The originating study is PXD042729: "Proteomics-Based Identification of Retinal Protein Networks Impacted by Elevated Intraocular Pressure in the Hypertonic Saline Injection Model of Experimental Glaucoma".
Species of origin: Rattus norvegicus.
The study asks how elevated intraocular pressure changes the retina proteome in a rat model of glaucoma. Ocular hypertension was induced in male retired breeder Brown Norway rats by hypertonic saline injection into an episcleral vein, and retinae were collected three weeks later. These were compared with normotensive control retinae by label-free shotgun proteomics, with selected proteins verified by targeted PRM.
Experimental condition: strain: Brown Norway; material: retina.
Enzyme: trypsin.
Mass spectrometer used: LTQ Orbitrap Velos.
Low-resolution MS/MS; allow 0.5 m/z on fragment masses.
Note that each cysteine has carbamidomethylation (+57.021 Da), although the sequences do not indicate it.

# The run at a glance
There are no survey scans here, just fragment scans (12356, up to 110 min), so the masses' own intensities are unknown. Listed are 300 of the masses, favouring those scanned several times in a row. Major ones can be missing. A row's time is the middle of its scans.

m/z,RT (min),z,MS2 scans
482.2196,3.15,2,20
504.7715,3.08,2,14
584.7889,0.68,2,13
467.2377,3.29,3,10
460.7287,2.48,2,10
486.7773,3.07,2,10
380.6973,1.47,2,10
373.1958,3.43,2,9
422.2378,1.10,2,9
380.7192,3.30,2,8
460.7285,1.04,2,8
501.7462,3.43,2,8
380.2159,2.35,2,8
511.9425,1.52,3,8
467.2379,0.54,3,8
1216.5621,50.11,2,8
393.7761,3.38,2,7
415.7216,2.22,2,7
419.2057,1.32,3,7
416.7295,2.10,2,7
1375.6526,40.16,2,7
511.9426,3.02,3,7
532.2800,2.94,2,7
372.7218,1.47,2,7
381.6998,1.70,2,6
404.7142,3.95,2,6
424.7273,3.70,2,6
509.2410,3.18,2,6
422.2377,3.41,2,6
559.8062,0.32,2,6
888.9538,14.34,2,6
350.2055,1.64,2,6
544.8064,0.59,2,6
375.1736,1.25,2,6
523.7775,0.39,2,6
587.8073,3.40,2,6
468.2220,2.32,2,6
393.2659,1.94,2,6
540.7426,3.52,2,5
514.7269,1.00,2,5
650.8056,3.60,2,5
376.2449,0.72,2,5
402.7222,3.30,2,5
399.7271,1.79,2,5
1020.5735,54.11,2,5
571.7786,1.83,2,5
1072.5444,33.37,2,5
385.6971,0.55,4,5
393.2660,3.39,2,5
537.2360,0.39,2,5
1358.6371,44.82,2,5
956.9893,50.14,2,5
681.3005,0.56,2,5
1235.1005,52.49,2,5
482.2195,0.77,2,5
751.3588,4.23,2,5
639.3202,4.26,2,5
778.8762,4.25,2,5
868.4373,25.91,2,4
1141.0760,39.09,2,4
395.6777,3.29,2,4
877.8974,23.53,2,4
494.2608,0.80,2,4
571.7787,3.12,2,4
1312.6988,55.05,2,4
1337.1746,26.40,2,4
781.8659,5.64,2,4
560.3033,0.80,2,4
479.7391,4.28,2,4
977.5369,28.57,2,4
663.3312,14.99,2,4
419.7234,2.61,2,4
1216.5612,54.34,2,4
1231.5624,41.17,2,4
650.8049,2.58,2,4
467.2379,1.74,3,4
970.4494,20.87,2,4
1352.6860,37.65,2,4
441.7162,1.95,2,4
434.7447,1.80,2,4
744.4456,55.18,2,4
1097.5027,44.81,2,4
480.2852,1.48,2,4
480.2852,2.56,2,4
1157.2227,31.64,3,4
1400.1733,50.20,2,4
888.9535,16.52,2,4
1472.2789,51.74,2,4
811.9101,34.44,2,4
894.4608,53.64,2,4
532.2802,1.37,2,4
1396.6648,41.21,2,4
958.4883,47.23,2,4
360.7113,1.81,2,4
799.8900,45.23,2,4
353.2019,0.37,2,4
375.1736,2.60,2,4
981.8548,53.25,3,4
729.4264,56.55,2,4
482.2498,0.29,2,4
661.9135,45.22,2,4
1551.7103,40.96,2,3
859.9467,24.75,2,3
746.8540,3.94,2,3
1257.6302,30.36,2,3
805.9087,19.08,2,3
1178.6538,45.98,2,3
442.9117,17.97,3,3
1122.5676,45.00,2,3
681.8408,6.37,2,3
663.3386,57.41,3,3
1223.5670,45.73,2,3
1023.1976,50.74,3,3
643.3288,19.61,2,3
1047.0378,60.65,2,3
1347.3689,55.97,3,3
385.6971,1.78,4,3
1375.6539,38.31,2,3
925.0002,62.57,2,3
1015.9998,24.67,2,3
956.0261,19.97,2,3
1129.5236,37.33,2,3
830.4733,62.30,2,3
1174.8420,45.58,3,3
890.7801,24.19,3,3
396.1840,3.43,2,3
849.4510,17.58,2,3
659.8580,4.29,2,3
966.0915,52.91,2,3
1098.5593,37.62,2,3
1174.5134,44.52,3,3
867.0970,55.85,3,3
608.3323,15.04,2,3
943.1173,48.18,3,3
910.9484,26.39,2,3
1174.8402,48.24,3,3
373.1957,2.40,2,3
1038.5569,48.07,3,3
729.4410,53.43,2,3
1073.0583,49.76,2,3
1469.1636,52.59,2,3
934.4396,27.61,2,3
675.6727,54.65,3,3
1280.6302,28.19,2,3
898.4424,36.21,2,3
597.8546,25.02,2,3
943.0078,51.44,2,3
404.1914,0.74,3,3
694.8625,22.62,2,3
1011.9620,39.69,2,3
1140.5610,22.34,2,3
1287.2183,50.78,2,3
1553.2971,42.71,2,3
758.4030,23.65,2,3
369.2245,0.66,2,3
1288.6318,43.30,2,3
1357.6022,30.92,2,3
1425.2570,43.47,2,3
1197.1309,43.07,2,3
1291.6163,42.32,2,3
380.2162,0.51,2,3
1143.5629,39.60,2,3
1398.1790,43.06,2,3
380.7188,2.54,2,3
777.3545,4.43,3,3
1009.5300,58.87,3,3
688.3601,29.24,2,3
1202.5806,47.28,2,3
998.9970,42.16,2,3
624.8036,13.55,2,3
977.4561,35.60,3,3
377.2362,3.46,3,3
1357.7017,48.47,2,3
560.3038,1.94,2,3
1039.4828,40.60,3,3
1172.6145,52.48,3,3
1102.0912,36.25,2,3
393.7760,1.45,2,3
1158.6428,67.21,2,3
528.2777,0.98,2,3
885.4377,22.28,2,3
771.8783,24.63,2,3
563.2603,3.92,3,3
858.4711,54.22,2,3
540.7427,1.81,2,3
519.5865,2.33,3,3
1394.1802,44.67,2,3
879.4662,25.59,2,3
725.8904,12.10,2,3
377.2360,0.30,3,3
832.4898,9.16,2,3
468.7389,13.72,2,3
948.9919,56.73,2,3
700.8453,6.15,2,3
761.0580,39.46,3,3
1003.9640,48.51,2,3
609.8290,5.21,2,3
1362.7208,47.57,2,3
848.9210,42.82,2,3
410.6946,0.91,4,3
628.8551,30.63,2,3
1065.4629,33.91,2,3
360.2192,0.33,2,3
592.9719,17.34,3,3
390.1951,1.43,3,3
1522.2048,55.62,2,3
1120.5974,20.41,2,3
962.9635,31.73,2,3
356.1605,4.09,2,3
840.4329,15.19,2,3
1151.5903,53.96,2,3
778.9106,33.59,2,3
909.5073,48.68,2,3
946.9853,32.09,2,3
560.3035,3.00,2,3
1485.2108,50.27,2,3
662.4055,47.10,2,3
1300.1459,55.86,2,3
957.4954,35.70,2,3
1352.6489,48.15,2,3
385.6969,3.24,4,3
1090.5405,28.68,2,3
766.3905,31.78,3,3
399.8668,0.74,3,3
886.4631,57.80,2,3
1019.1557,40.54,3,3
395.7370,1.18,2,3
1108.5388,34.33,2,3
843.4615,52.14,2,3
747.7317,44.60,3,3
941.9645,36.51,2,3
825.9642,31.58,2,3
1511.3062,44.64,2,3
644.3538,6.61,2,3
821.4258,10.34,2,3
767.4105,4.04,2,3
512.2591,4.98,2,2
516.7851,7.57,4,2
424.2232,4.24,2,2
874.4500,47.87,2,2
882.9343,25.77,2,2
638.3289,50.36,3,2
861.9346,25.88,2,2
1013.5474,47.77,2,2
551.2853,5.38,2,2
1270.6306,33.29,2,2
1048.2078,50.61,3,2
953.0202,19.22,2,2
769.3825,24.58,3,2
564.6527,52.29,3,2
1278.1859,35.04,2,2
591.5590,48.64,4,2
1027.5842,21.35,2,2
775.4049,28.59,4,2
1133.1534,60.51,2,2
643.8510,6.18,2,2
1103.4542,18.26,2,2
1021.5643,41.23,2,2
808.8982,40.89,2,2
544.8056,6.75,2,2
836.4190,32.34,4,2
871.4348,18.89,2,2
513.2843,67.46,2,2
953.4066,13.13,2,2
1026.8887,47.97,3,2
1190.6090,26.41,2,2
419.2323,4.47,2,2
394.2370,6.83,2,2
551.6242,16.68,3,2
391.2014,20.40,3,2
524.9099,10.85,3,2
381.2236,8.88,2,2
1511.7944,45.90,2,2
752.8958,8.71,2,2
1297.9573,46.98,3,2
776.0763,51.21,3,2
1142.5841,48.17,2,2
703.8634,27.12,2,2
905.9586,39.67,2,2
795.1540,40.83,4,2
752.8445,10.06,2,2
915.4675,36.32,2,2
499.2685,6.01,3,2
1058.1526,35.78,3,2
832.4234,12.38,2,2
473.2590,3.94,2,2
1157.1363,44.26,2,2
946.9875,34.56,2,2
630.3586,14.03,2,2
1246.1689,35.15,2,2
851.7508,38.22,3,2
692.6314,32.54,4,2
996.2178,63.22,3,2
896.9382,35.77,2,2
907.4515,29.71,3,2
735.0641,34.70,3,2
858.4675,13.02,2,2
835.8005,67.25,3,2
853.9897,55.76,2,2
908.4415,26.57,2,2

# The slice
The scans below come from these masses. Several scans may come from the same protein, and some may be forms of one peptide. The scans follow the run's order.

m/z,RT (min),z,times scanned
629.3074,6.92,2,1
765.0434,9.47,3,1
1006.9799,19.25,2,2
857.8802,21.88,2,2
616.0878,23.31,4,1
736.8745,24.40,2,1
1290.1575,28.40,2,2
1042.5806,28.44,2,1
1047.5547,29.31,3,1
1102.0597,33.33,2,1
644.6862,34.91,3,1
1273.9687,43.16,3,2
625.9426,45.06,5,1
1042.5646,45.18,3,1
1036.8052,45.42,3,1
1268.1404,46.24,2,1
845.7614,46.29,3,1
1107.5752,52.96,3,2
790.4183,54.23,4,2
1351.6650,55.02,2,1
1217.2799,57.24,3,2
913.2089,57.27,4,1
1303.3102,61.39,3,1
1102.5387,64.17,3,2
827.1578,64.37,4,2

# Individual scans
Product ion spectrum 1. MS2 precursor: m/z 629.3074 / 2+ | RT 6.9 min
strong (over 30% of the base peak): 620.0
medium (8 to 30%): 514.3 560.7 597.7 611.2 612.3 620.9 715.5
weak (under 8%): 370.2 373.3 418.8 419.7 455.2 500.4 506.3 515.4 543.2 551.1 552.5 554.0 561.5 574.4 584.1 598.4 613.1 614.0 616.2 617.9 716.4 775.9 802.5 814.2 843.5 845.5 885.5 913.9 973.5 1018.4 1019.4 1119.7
Putative peptide: VGQEEPSSAPTR
Assignment confidence: 0.99
Source protein: Calcium-binding protein 4 (Cabp4, A6HYU1)
Peaks accounted for: 373.3 y3, 715.5 y7, 973.5 y9, 543.2 b5, 814.2 b8, 885.5 b9, 514.3 y5-NH3, 620.0 precursor-H2O++

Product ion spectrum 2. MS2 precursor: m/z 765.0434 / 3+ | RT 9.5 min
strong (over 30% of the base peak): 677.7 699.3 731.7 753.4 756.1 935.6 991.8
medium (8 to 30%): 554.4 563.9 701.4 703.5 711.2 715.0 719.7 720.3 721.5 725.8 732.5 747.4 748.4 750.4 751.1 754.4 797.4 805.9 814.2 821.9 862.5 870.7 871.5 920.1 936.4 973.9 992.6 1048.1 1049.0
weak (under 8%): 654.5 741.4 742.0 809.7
Putative peptide: TPIIEEEQNNSANTQKHPSR
Assignment confidence: 0.90
Source protein: Oxidation resistance protein 1 (Oxr1, A0A8I6A1T7)
Peaks accounted for: 677.7 y12++, 741.4 y13++, 805.9 y14++, 870.7 y15++, 991.8 y17++, 1048.1 y18++, 699.3 y18+++, 731.7 y19+++, 554.4 b5

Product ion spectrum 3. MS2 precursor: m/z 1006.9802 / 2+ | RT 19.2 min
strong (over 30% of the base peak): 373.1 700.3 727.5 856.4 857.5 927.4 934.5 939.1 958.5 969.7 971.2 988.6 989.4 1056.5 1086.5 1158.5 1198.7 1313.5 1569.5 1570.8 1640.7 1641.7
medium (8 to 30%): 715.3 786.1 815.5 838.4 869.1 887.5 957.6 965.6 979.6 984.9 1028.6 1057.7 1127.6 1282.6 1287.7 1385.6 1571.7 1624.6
Putative peptide: LGKSNQVEAEAADAGQAPEAG
Assignment confidence: 0.99
Source protein: Peripherin-2 (Prph2, P17438)
Peaks accounted for: 373.1 y4, 700.3 y8, 815.5 y9, 1086.5 y12, 1385.6 y15, 727.5 b7, 856.4 b8, 927.4 b9, 1056.5 b10, 1127.6 b11, 1198.7 b12, 1313.5 b13, 1640.7 b17, 969.7 b20++, 838.4 b8-H2O, 857.5 b8 isotope, 1057.7 b10 isotope, 1641.7 b17 isotope

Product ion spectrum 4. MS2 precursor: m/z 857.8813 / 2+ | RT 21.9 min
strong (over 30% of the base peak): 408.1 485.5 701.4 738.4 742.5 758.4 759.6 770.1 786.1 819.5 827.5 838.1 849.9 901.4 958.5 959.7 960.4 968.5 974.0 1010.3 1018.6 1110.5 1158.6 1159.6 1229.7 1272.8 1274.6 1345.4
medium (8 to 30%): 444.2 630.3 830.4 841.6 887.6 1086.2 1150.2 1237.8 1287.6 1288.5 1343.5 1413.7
Putative peptide: SNQVEAEAADAGQAPEAG
Assignment confidence: 0.60
Source protein: Peripherin-2 (Prph2, P17438), if the peptide is right
Peaks accounted for: 444.2 y5, 758.4 b7, 1086.2 y12 or b11

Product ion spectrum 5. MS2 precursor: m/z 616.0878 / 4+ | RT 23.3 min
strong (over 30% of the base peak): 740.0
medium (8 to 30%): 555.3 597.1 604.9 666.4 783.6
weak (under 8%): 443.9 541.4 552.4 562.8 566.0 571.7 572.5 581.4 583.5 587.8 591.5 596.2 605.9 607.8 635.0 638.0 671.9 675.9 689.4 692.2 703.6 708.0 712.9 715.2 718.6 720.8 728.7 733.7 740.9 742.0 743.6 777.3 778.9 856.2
Putative peptide: LRQEDFPPRIVEHPSDVIVSK
Assignment confidence: 0.90
Source protein: Roundabout guidance receptor 2 (Robo2, A0ABK0LCL0)
Peaks accounted for: 740.0 y13++, 783.6 y20+++

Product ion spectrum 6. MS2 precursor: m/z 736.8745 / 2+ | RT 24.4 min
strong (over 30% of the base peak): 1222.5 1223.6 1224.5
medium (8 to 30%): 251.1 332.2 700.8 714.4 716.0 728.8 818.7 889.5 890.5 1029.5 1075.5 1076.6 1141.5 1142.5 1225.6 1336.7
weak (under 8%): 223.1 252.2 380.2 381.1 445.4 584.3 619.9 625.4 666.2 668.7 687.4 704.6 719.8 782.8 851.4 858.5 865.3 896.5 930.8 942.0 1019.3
Putative peptide: HIFGESDELIGQK
Assignment confidence: 0.99
Source protein: Triosephosphate isomerase (Tpi1, P48500)
Peaks accounted for: 332.2 y3, 687.4 y6, 889.5 y8, 1075.5 y10, 1222.5 y11, 251.1 b2, 584.3 b5, 1141.5 b10, 380.2 b3-H2O, 381.1 b3-NH3, 223.1 a2, 728.8 precursor-NH3++, 1076.6 y10 isotope, 1142.5 b10 isotope

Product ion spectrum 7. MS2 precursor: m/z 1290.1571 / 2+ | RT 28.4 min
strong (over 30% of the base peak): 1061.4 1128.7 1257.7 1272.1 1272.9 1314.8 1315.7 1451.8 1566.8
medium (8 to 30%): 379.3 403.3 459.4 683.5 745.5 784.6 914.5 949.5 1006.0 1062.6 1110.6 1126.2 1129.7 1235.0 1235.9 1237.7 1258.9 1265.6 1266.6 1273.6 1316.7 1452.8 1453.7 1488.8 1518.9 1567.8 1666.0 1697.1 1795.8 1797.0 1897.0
Putative peptide: AQLEQLTTKDHGPVFGPCSQLPR
Assignment confidence: 0.90
Source protein: Retinaldehyde-binding protein 1 (Rlbp1, A6JC48)
Peaks accounted for: 914.5 y8, 1257.7 y11, 1314.8 y12, 1451.8 y13, 1566.8 y14, 1897.0 y17, 683.5 b6, 784.6 b7, 1128.7 b10, 1265.6 b11, 1518.9 b14, 1666.0 b15, 1110.6 b10-H2O, 1237.7 a11, 1129.7 b10 isotope, 1258.9 y11 isotope, 1266.6 b11 isotope, 1315.7 y12 isotope, 1452.8 y13 isotope, 1567.8 y14 isotope

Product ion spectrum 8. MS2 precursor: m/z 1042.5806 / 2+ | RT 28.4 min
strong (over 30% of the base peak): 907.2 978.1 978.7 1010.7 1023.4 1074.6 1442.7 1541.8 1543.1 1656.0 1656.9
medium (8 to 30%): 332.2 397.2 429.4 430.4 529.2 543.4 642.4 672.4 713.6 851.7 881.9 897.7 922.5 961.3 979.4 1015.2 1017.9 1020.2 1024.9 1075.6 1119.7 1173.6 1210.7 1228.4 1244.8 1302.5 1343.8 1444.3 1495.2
Putative peptide: GVDRTPYLGDVAVVVNPGKK
Assignment confidence: 0.99
Source protein: Dihydropyrimidinase-related protein 5 (Dpysl5, Q9JHU0)
Peaks accounted for: 332.2 y3, 429.4 y4, 543.4 y5, 642.4 y6, 1010.7 y10, 907.2 y17++, 529.2 b5, 1074.6 b10, 1173.6 b11, 1244.8 b12, 1343.8 b13, 672.4 b13++, 1442.7 b14, 1541.8 b15, 1656.0 b16, 1075.6 b10 isotope

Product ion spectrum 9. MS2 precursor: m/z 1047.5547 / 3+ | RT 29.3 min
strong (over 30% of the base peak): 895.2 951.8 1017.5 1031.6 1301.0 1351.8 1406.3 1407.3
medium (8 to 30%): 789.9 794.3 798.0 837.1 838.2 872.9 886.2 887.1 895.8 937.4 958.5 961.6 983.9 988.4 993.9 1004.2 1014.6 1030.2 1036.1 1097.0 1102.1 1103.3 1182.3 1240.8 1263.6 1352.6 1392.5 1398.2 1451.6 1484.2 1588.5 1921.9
Putative peptide: no peptide assigned

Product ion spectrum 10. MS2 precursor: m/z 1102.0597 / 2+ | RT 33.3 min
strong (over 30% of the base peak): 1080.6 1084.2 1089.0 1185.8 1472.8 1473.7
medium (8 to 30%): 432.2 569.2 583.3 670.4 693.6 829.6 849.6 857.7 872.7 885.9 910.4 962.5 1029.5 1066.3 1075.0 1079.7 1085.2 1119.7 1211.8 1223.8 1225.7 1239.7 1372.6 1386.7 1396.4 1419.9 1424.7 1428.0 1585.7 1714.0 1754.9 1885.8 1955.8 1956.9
Putative peptide: SSSEVGALSHETGLSSLEIATK
Assignment confidence: 0.90
Source protein: Oxidation resistance protein 1 (Oxr1, A0A8I6A1T7)
Peaks accounted for: 432.2 y4, 1119.7 y11, 693.6 y13++, 1472.8 y14, 1585.7 y15, 1714.0 y17, 857.7 y17++, 1084.2 b11, 1185.8 b12, 1955.8 b20, 962.5 y19-H2O++, 1424.7 b15-H2O, 1085.2 b11 isotope, 1473.7 y14 isotope

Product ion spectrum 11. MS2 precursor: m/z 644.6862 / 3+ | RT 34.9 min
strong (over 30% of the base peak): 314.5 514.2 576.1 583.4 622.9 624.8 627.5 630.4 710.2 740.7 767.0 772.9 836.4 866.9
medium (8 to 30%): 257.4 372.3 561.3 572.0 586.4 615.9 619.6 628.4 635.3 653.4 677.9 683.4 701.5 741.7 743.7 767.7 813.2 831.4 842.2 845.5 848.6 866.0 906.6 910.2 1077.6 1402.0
Putative peptide: LSAESEGKLNYILPLER
Assignment confidence: 0.90
Source protein: ATP-binding cassette, subfamily A (ABC1), member 8a (Abca8a, D3ZCF8)
Peaks accounted for: 514.2 y4, 627.5 y5, 314.5 y5++, 740.7 y6, 831.4 y14++, 866.9 y15++, 910.2 y16++, 653.4 b12++, 710.2 b13++, 628.4 y5 isotope, 741.7 y6 isotope

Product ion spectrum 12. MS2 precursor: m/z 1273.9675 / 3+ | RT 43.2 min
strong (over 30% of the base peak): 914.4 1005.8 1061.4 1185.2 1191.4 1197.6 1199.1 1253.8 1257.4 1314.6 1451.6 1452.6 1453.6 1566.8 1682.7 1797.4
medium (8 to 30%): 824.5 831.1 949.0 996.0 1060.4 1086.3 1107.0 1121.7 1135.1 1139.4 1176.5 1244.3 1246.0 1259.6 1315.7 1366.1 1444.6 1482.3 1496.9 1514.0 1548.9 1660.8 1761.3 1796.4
Compared with scan 7, the neutral mass is about 1240.58 Da heavier. Shared peaks include scan 7's y8, y11, y12, y13 and y14.
Putative peptide: MVPEEEQELRAQLEQLTTKDHGPVFGPCSQLPR
Assignment confidence: 0.90
Source protein: Retinaldehyde-binding protein 1 (Rlbp1, A6JC48)
Peaks accounted for: 914.4 y8, 1061.4 y9, 1257.4 y11, 1314.6 y12, 1451.6 y13, 1566.8 y14, 949.0 y17++, 1005.8 y18++, 1197.6 y31+++, 1185.2 b20++, 1253.8 b21++, 1453.6 b25++, 1482.3 b26++, 1444.6 b25-H2O++, 1176.5 b20-NH3++ or b20-H2O++, 1246.0 y22-NH3++ or y22-H2O++, 1682.7 b14 or y29++, 1315.7 y12 isotope

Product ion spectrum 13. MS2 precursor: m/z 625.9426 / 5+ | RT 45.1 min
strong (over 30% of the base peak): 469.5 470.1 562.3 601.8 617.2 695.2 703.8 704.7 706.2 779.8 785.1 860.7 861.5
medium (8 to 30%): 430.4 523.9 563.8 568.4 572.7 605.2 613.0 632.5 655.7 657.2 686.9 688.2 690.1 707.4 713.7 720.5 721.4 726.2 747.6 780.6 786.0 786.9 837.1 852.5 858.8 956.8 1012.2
Putative peptide: FKAIHFIHQPWYFTTTYNVVKPFLK
Assignment confidence: 0.90
Source protein: Retinaldehyde-binding protein 1 (Rlbp1, A6JC48)
Peaks accounted for: 632.5 y5, 655.7 y11++, 706.2 y12++, 779.8 y13++, 860.7 y14++, 562.3 b9++, 703.8 b11++, 785.1 b12++, 523.9 b12+++, 858.8 b13++

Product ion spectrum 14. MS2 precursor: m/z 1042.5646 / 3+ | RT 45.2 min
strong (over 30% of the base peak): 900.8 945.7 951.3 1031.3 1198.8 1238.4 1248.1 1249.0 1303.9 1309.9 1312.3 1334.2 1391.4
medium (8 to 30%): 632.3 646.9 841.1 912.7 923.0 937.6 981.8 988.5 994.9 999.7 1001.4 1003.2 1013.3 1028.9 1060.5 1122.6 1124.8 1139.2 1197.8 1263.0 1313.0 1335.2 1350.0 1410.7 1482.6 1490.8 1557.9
Putative peptide: FKAIHFIHQPWYFTTTYNVVKPFLK
Assignment confidence: 0.90
Source protein: Retinaldehyde-binding protein 1 (Rlbp1, A6JC48)
Peaks accounted for: 632.3 y5, 1309.9 y11, 1410.7 y12, 1557.9 y13, 1334.2 y21++, 1122.6 b9, 1248.1 b20++, 951.3 y23+++ or b15-NH3++

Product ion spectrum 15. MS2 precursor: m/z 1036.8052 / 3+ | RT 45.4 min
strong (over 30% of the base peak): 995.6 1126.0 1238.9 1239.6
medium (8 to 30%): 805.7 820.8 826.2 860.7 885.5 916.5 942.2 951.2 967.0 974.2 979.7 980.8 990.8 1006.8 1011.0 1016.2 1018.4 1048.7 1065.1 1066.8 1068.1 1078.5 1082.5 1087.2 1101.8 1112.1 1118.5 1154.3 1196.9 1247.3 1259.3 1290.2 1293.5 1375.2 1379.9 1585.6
Putative peptide: GNSTGDTPEFLGYCPQENALWQHMTVR
Assignment confidence: 0.90
Source protein: ATP-binding cassette, subfamily A (ABC1), member 8a (Abca8a, D3ZCF8)
Peaks accounted for: 805.7 y13++, 885.5 y14++, 967.0 y15++, 995.6 y16++, 1126.0 y18++, 1238.9 y20++, 826.2 y20+++, 1375.2 y23++, 1011.0 b19-H2O++

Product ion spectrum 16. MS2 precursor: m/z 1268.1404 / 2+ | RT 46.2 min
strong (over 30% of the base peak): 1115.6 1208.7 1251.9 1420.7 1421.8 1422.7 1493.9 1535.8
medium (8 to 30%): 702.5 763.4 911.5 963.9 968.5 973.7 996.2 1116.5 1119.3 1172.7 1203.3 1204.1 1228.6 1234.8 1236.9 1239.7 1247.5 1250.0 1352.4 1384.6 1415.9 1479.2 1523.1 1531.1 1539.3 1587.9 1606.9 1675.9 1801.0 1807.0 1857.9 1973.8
Putative peptide: GAGLFVGQAGAADPDKFQGMISELR
Assignment confidence: 0.90
Source protein: Collagen alpha-1(XVIII) chain (Col18a1, A0A8I6GLR1)
Peaks accounted for: 1208.7 y10, 1420.7 y12, 1535.8 y13, 1606.9 y14, 996.2 y19++, 1119.3 y21++, 1204.1 y23++, 1239.7 y24++, 1115.6 b13, 911.5 b11-H2O, 702.5 a8, 1116.5 b13 isotope, 1421.8 y12 isotope

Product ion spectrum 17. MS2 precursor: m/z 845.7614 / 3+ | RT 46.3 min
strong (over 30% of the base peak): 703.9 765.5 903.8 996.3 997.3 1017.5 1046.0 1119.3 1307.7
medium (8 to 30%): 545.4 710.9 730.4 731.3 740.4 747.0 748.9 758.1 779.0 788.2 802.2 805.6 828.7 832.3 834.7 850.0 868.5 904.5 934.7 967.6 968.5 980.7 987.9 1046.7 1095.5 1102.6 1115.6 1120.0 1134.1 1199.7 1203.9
The same neutral mass as scan 16, in a different charge state and at about the same time. Recurring here: that scan's b13, y19++ and y21++.
Putative peptide: GAGLFVGQAGAADPDKFQGMISELR
Assignment confidence: 0.90
Source protein: Collagen alpha-1(XVIII) chain (Col18a1, A0A8I6GLR1)
Peaks accounted for: 805.6 y7, 710.9 y12++, 903.8 y17++, 967.6 y18++, 996.3 y19++, 1046.0 y20++, 1119.3 y21++, 545.4 b6, 730.4 b8, 1115.6 b13, 802.2 b17++

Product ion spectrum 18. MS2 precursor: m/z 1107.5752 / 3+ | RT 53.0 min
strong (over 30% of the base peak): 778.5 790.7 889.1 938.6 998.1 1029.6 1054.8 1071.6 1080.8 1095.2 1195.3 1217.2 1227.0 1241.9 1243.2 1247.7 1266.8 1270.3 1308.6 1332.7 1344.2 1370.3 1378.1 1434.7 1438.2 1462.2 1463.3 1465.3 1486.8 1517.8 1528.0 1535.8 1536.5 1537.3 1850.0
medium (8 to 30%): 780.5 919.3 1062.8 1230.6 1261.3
Putative peptide: HIFGESDELIGQKVNHALSEGLGVIACIGEK
Assignment confidence: 0.90
Source protein: Triosephosphate isomerase (Tpi1, P48500)
Peaks accounted for: 1332.7 y13, 998.1 y19++, 1462.2 y28++, 1535.8 y29++, 938.6 b17++, 1438.2 b27++, 1308.6 b12-H2O

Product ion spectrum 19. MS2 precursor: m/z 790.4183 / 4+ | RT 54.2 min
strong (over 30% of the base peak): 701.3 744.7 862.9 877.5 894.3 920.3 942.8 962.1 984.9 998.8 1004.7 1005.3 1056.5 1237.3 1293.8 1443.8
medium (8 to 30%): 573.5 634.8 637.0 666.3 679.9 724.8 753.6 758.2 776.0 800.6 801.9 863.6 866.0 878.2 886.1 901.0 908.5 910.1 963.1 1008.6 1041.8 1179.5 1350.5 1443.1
Putative peptide: ELASQPDVDGFLVGGASLKPEFVDIINAKQ as its M+1 isotope
Assignment confidence: 0.55
Other contenders: ELASQ[Deamidated]PDVDGFLVGGASLKPEFVDIINAKQ, 0.20
Source protein: Triosephosphate isomerase (Tpi1, P48500), if the peptide is right
Fragments explained for the leading candidate: 573.5 y5, 701.3 y12++, 758.2 y13++, 866.0 y16++, 894.3 y17++, 877.5 y25+++, 637.0 b12++, 1056.5 b21++, 1179.5 b23++, 1004.7 b29+++

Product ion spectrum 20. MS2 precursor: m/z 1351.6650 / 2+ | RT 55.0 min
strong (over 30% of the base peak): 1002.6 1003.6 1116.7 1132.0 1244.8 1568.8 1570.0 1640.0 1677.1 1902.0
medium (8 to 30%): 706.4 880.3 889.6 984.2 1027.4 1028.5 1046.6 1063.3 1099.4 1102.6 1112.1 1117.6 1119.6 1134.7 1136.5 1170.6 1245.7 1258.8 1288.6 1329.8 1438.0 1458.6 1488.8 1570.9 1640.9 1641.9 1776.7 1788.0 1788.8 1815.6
Putative peptide: DATNVGDEGGFAPNILENSEALELVK
Assignment confidence: 0.90
Source protein: Gamma-enolase (Eno2, P07323)
Peaks accounted for: 1002.6 y9, 1132.0 y10, 1244.8 y11, 1568.8 y14, 1640.0 y15, 1258.8 y24++, 1063.3 b11, 1134.7 b12, 1458.6 b15, 1902.0 b19, 1046.6 b11-NH3, 1116.7 b12-H2O, 1245.7 y11 isotope, 1570.0 y14 isotope, 1640.9 y15 isotope

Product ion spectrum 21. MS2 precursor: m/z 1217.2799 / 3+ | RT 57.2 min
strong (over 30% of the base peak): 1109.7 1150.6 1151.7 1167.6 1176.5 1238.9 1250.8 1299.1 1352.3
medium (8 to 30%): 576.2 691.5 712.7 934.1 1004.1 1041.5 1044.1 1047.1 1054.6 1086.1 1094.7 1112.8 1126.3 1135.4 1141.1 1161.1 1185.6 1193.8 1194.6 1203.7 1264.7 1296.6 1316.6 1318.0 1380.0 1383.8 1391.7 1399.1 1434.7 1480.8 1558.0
Putative peptide: CLGELICTLNAAKLPADTEVVCAPPTAYIDFAR
Assignment confidence: 0.90
Source protein: Triosephosphate isomerase (Tpi1, P48500)
Peaks accounted for: 1150.6 y10, 691.5 y12++, 1480.8 y13, 1047.1 y19++, 1167.6 y21++, 1238.9 y23++, 1352.3 y25++, 1316.6 b12, 1558.0 b14, 1135.4 b21++, 1250.8 b23++, 1299.1 b24++, 1094.7 y20-H2O++, 1126.3 b21-H2O++ or y31+++, 1151.7 y10 isotope

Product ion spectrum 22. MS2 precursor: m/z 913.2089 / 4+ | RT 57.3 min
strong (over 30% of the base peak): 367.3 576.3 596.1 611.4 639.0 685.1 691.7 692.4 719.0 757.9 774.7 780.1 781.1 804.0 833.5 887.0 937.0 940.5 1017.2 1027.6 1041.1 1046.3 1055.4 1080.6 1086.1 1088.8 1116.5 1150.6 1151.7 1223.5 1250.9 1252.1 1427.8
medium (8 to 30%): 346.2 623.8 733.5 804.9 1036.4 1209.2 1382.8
Putative peptide: CLGELICTLNAAKLPADTEVVCAPPTAYIDFAR
Assignment confidence: 0.60
Source protein: Triosephosphate isomerase (Tpi1, P48500), if the peptide is right
Peaks accounted for: 1150.6 y10, 611.4 y11++, 1250.9 b23++, 1036.4 b19++ or y9-NH3, 1151.7 y10 isotope

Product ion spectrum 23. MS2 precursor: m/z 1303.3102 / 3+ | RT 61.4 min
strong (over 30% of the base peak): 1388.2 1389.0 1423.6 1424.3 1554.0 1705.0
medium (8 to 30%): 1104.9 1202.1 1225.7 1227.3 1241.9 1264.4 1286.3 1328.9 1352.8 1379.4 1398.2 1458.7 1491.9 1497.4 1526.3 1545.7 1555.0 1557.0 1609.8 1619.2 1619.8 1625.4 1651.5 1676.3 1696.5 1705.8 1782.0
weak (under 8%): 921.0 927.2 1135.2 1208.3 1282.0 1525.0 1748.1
Putative peptide: DATNVGDEGGFAPNILENSEALELVKEAIDKAGYTEK
Assignment confidence: 0.90
Source protein: Gamma-enolase (Eno2, P07323)
Peaks accounted for: 1352.8 y12, 1225.7 y22++, 1282.0 y23++, 1388.2 y25++, 1423.6 y26++, 1554.0 y29++, 1458.7 b15, 1557.0 b30++, 1398.2 b27-H2O++, 1104.9 y20++ or b32+++

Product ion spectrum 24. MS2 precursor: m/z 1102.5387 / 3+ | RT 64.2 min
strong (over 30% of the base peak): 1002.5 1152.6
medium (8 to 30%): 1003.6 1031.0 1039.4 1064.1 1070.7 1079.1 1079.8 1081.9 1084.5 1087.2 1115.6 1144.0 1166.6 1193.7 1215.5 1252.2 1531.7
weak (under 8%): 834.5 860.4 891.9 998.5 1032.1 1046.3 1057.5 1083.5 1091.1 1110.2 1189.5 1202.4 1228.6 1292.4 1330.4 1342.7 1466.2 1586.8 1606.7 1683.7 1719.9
Putative peptide: VFVHGDDLDGFFQEIDENILPADFGGTLPK
Assignment confidence: 0.90
Source protein: Retinaldehyde-binding protein 1 (Rlbp1, A6JC48)
Peaks accounted for: 834.5 y8, 1002.5 y10, 1115.6 y11, 1228.6 y12, 1342.7 y13, 1586.8 y15, 998.5 b9, 1202.4 b11, 1606.7 b14, 1719.9 b15, 860.4 b15++, 1039.4 b18++, 1152.6 b20++, 1531.7 b28++, 1087.2 b19-H2O++, 1466.2 b27-H2O++, 1144.0 b20-NH3++ or b20-H2O++, 1003.6 y10 isotope

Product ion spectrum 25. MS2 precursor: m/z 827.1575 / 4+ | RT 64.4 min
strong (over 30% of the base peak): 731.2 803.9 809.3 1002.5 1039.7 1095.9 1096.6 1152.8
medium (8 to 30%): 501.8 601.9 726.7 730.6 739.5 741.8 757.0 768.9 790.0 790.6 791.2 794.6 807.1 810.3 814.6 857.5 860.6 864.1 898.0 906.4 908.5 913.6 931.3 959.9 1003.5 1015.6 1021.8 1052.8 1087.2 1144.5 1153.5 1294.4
Same neutral mass as scan 24, in a different charge state and at about the same time. Shared peaks include scan 24's b15++, b18++, b20++ and y10.
Putative peptide: VFVHGDDLDGFFQEIDENILPADFGGTLPK
Assignment confidence: 0.90
Source protein: Retinaldehyde-binding protein 1 (Rlbp1, A6JC48)
Peaks accounted for: 1002.5 y10, 501.8 y10++, 1052.8 y19++, 601.9 b11++, 739.5 b13++, 803.9 b14++, 860.6 b15++, 1039.7 b18++, 1095.9 b19++, 1152.8 b20++, 1294.4 b23++, 1087.2 b19-H2O++, 1003.5 y10 isotope

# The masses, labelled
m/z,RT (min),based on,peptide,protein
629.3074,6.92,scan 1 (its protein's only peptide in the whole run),VGQEEPSSAPTR,Cabp4 (rests on one peptide)
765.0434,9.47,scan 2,TPIIEEEQNNSANTQKHPSR,Oxr1
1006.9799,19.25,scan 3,LGKSNQVEAEAADAGQAPEAG,Prph2
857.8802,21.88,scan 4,SNQVEAEAADAGQAPEAG (uncertain),"Prph2, if the peptide is right"
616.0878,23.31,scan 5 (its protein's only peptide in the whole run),LRQEDFPPRIVEHPSDVIVSK,Robo2 (rests on one peptide)
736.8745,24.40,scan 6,HIFGESDELIGQK,Tpi1
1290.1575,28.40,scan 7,AQLEQLTTKDHGPVFGPCSQLPR,Rlbp1
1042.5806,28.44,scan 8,GVDRTPYLGDVAVVVNPGKK,Dpysl5
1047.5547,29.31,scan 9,unassigned,-
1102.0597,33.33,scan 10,SSSEVGALSHETGLSSLEIATK,Oxr1
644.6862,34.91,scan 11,LSAESEGKLNYILPLER,Abca8a
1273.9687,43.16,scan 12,MVPEEEQELRAQLEQLTTKDHGPVFGPCSQLPR,Rlbp1
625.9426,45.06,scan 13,FKAIHFIHQPWYFTTTYNVVKPFLK,Rlbp1
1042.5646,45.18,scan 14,FKAIHFIHQPWYFTTTYNVVKPFLK,Rlbp1
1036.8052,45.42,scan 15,GNSTGDTPEFLGYCPQENALWQHMTVR,Abca8a
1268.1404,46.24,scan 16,GAGLFVGQAGAADPDKFQGMISELR,Col18a1
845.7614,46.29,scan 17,GAGLFVGQAGAADPDKFQGMISELR,Col18a1
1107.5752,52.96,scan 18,HIFGESDELIGQKVNHALSEGLGVIACIGEK,Tpi1
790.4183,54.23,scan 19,ELASQPDVDGFLVGGASLKPEFVDIINAKQ as its M+1 isotope (uncertain),"Tpi1, if the peptide is right"
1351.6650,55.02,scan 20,DATNVGDEGGFAPNILENSEALELVK,Eno2
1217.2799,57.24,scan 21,CLGELICTLNAAKLPADTEVVCAPPTAYIDFAR,Tpi1
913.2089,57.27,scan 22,CLGELICTLNAAKLPADTEVVCAPPTAYIDFAR (uncertain),"Tpi1, if the peptide is right"
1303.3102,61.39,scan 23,DATNVGDEGGFAPNILENSEALELVKEAIDKAGYTEK,Eno2
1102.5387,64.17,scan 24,VFVHGDDLDGFFQEIDENILPADFGGTLPK,Rlbp1
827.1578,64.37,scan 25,VFVHGDDLDGFFQEIDENILPADFGGTLPK,Rlbp1

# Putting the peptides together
- Scans 2 and 10: 2 peptides of Oxidation resistance protein 1 (Oxr1, A0A8I6A1T7). These scans cover residues 60-79 and 417-438 of its 889 residues.
- Scans 6, 18 and 21: 3 peptides of Triosephosphate isomerase (Tpi1, P48500). These scans cover residues 21-53 and 101-131 of its 249 residues. Scans 19 and 22 may belong here too.
- Scans 7, 12, 13, 14, 24 and 25: 4 peptides of Retinaldehyde-binding protein 1 (Rlbp1, A6JC48). These scans cover residues 10-42, 235-259 and 266-295 of its 317 residues.
- Scans 11 and 15: 2 peptides of ATP-binding cassette, subfamily A (ABC1), member 8a (Abca8a, D3ZCF8). These scans cover residues 742-758 and 1354-1380 of its 1624 residues.
- Scans 20 and 23: 2 peptides of Gamma-enolase (Eno2, P07323). These scans cover residues 203-239 of its 434 residues.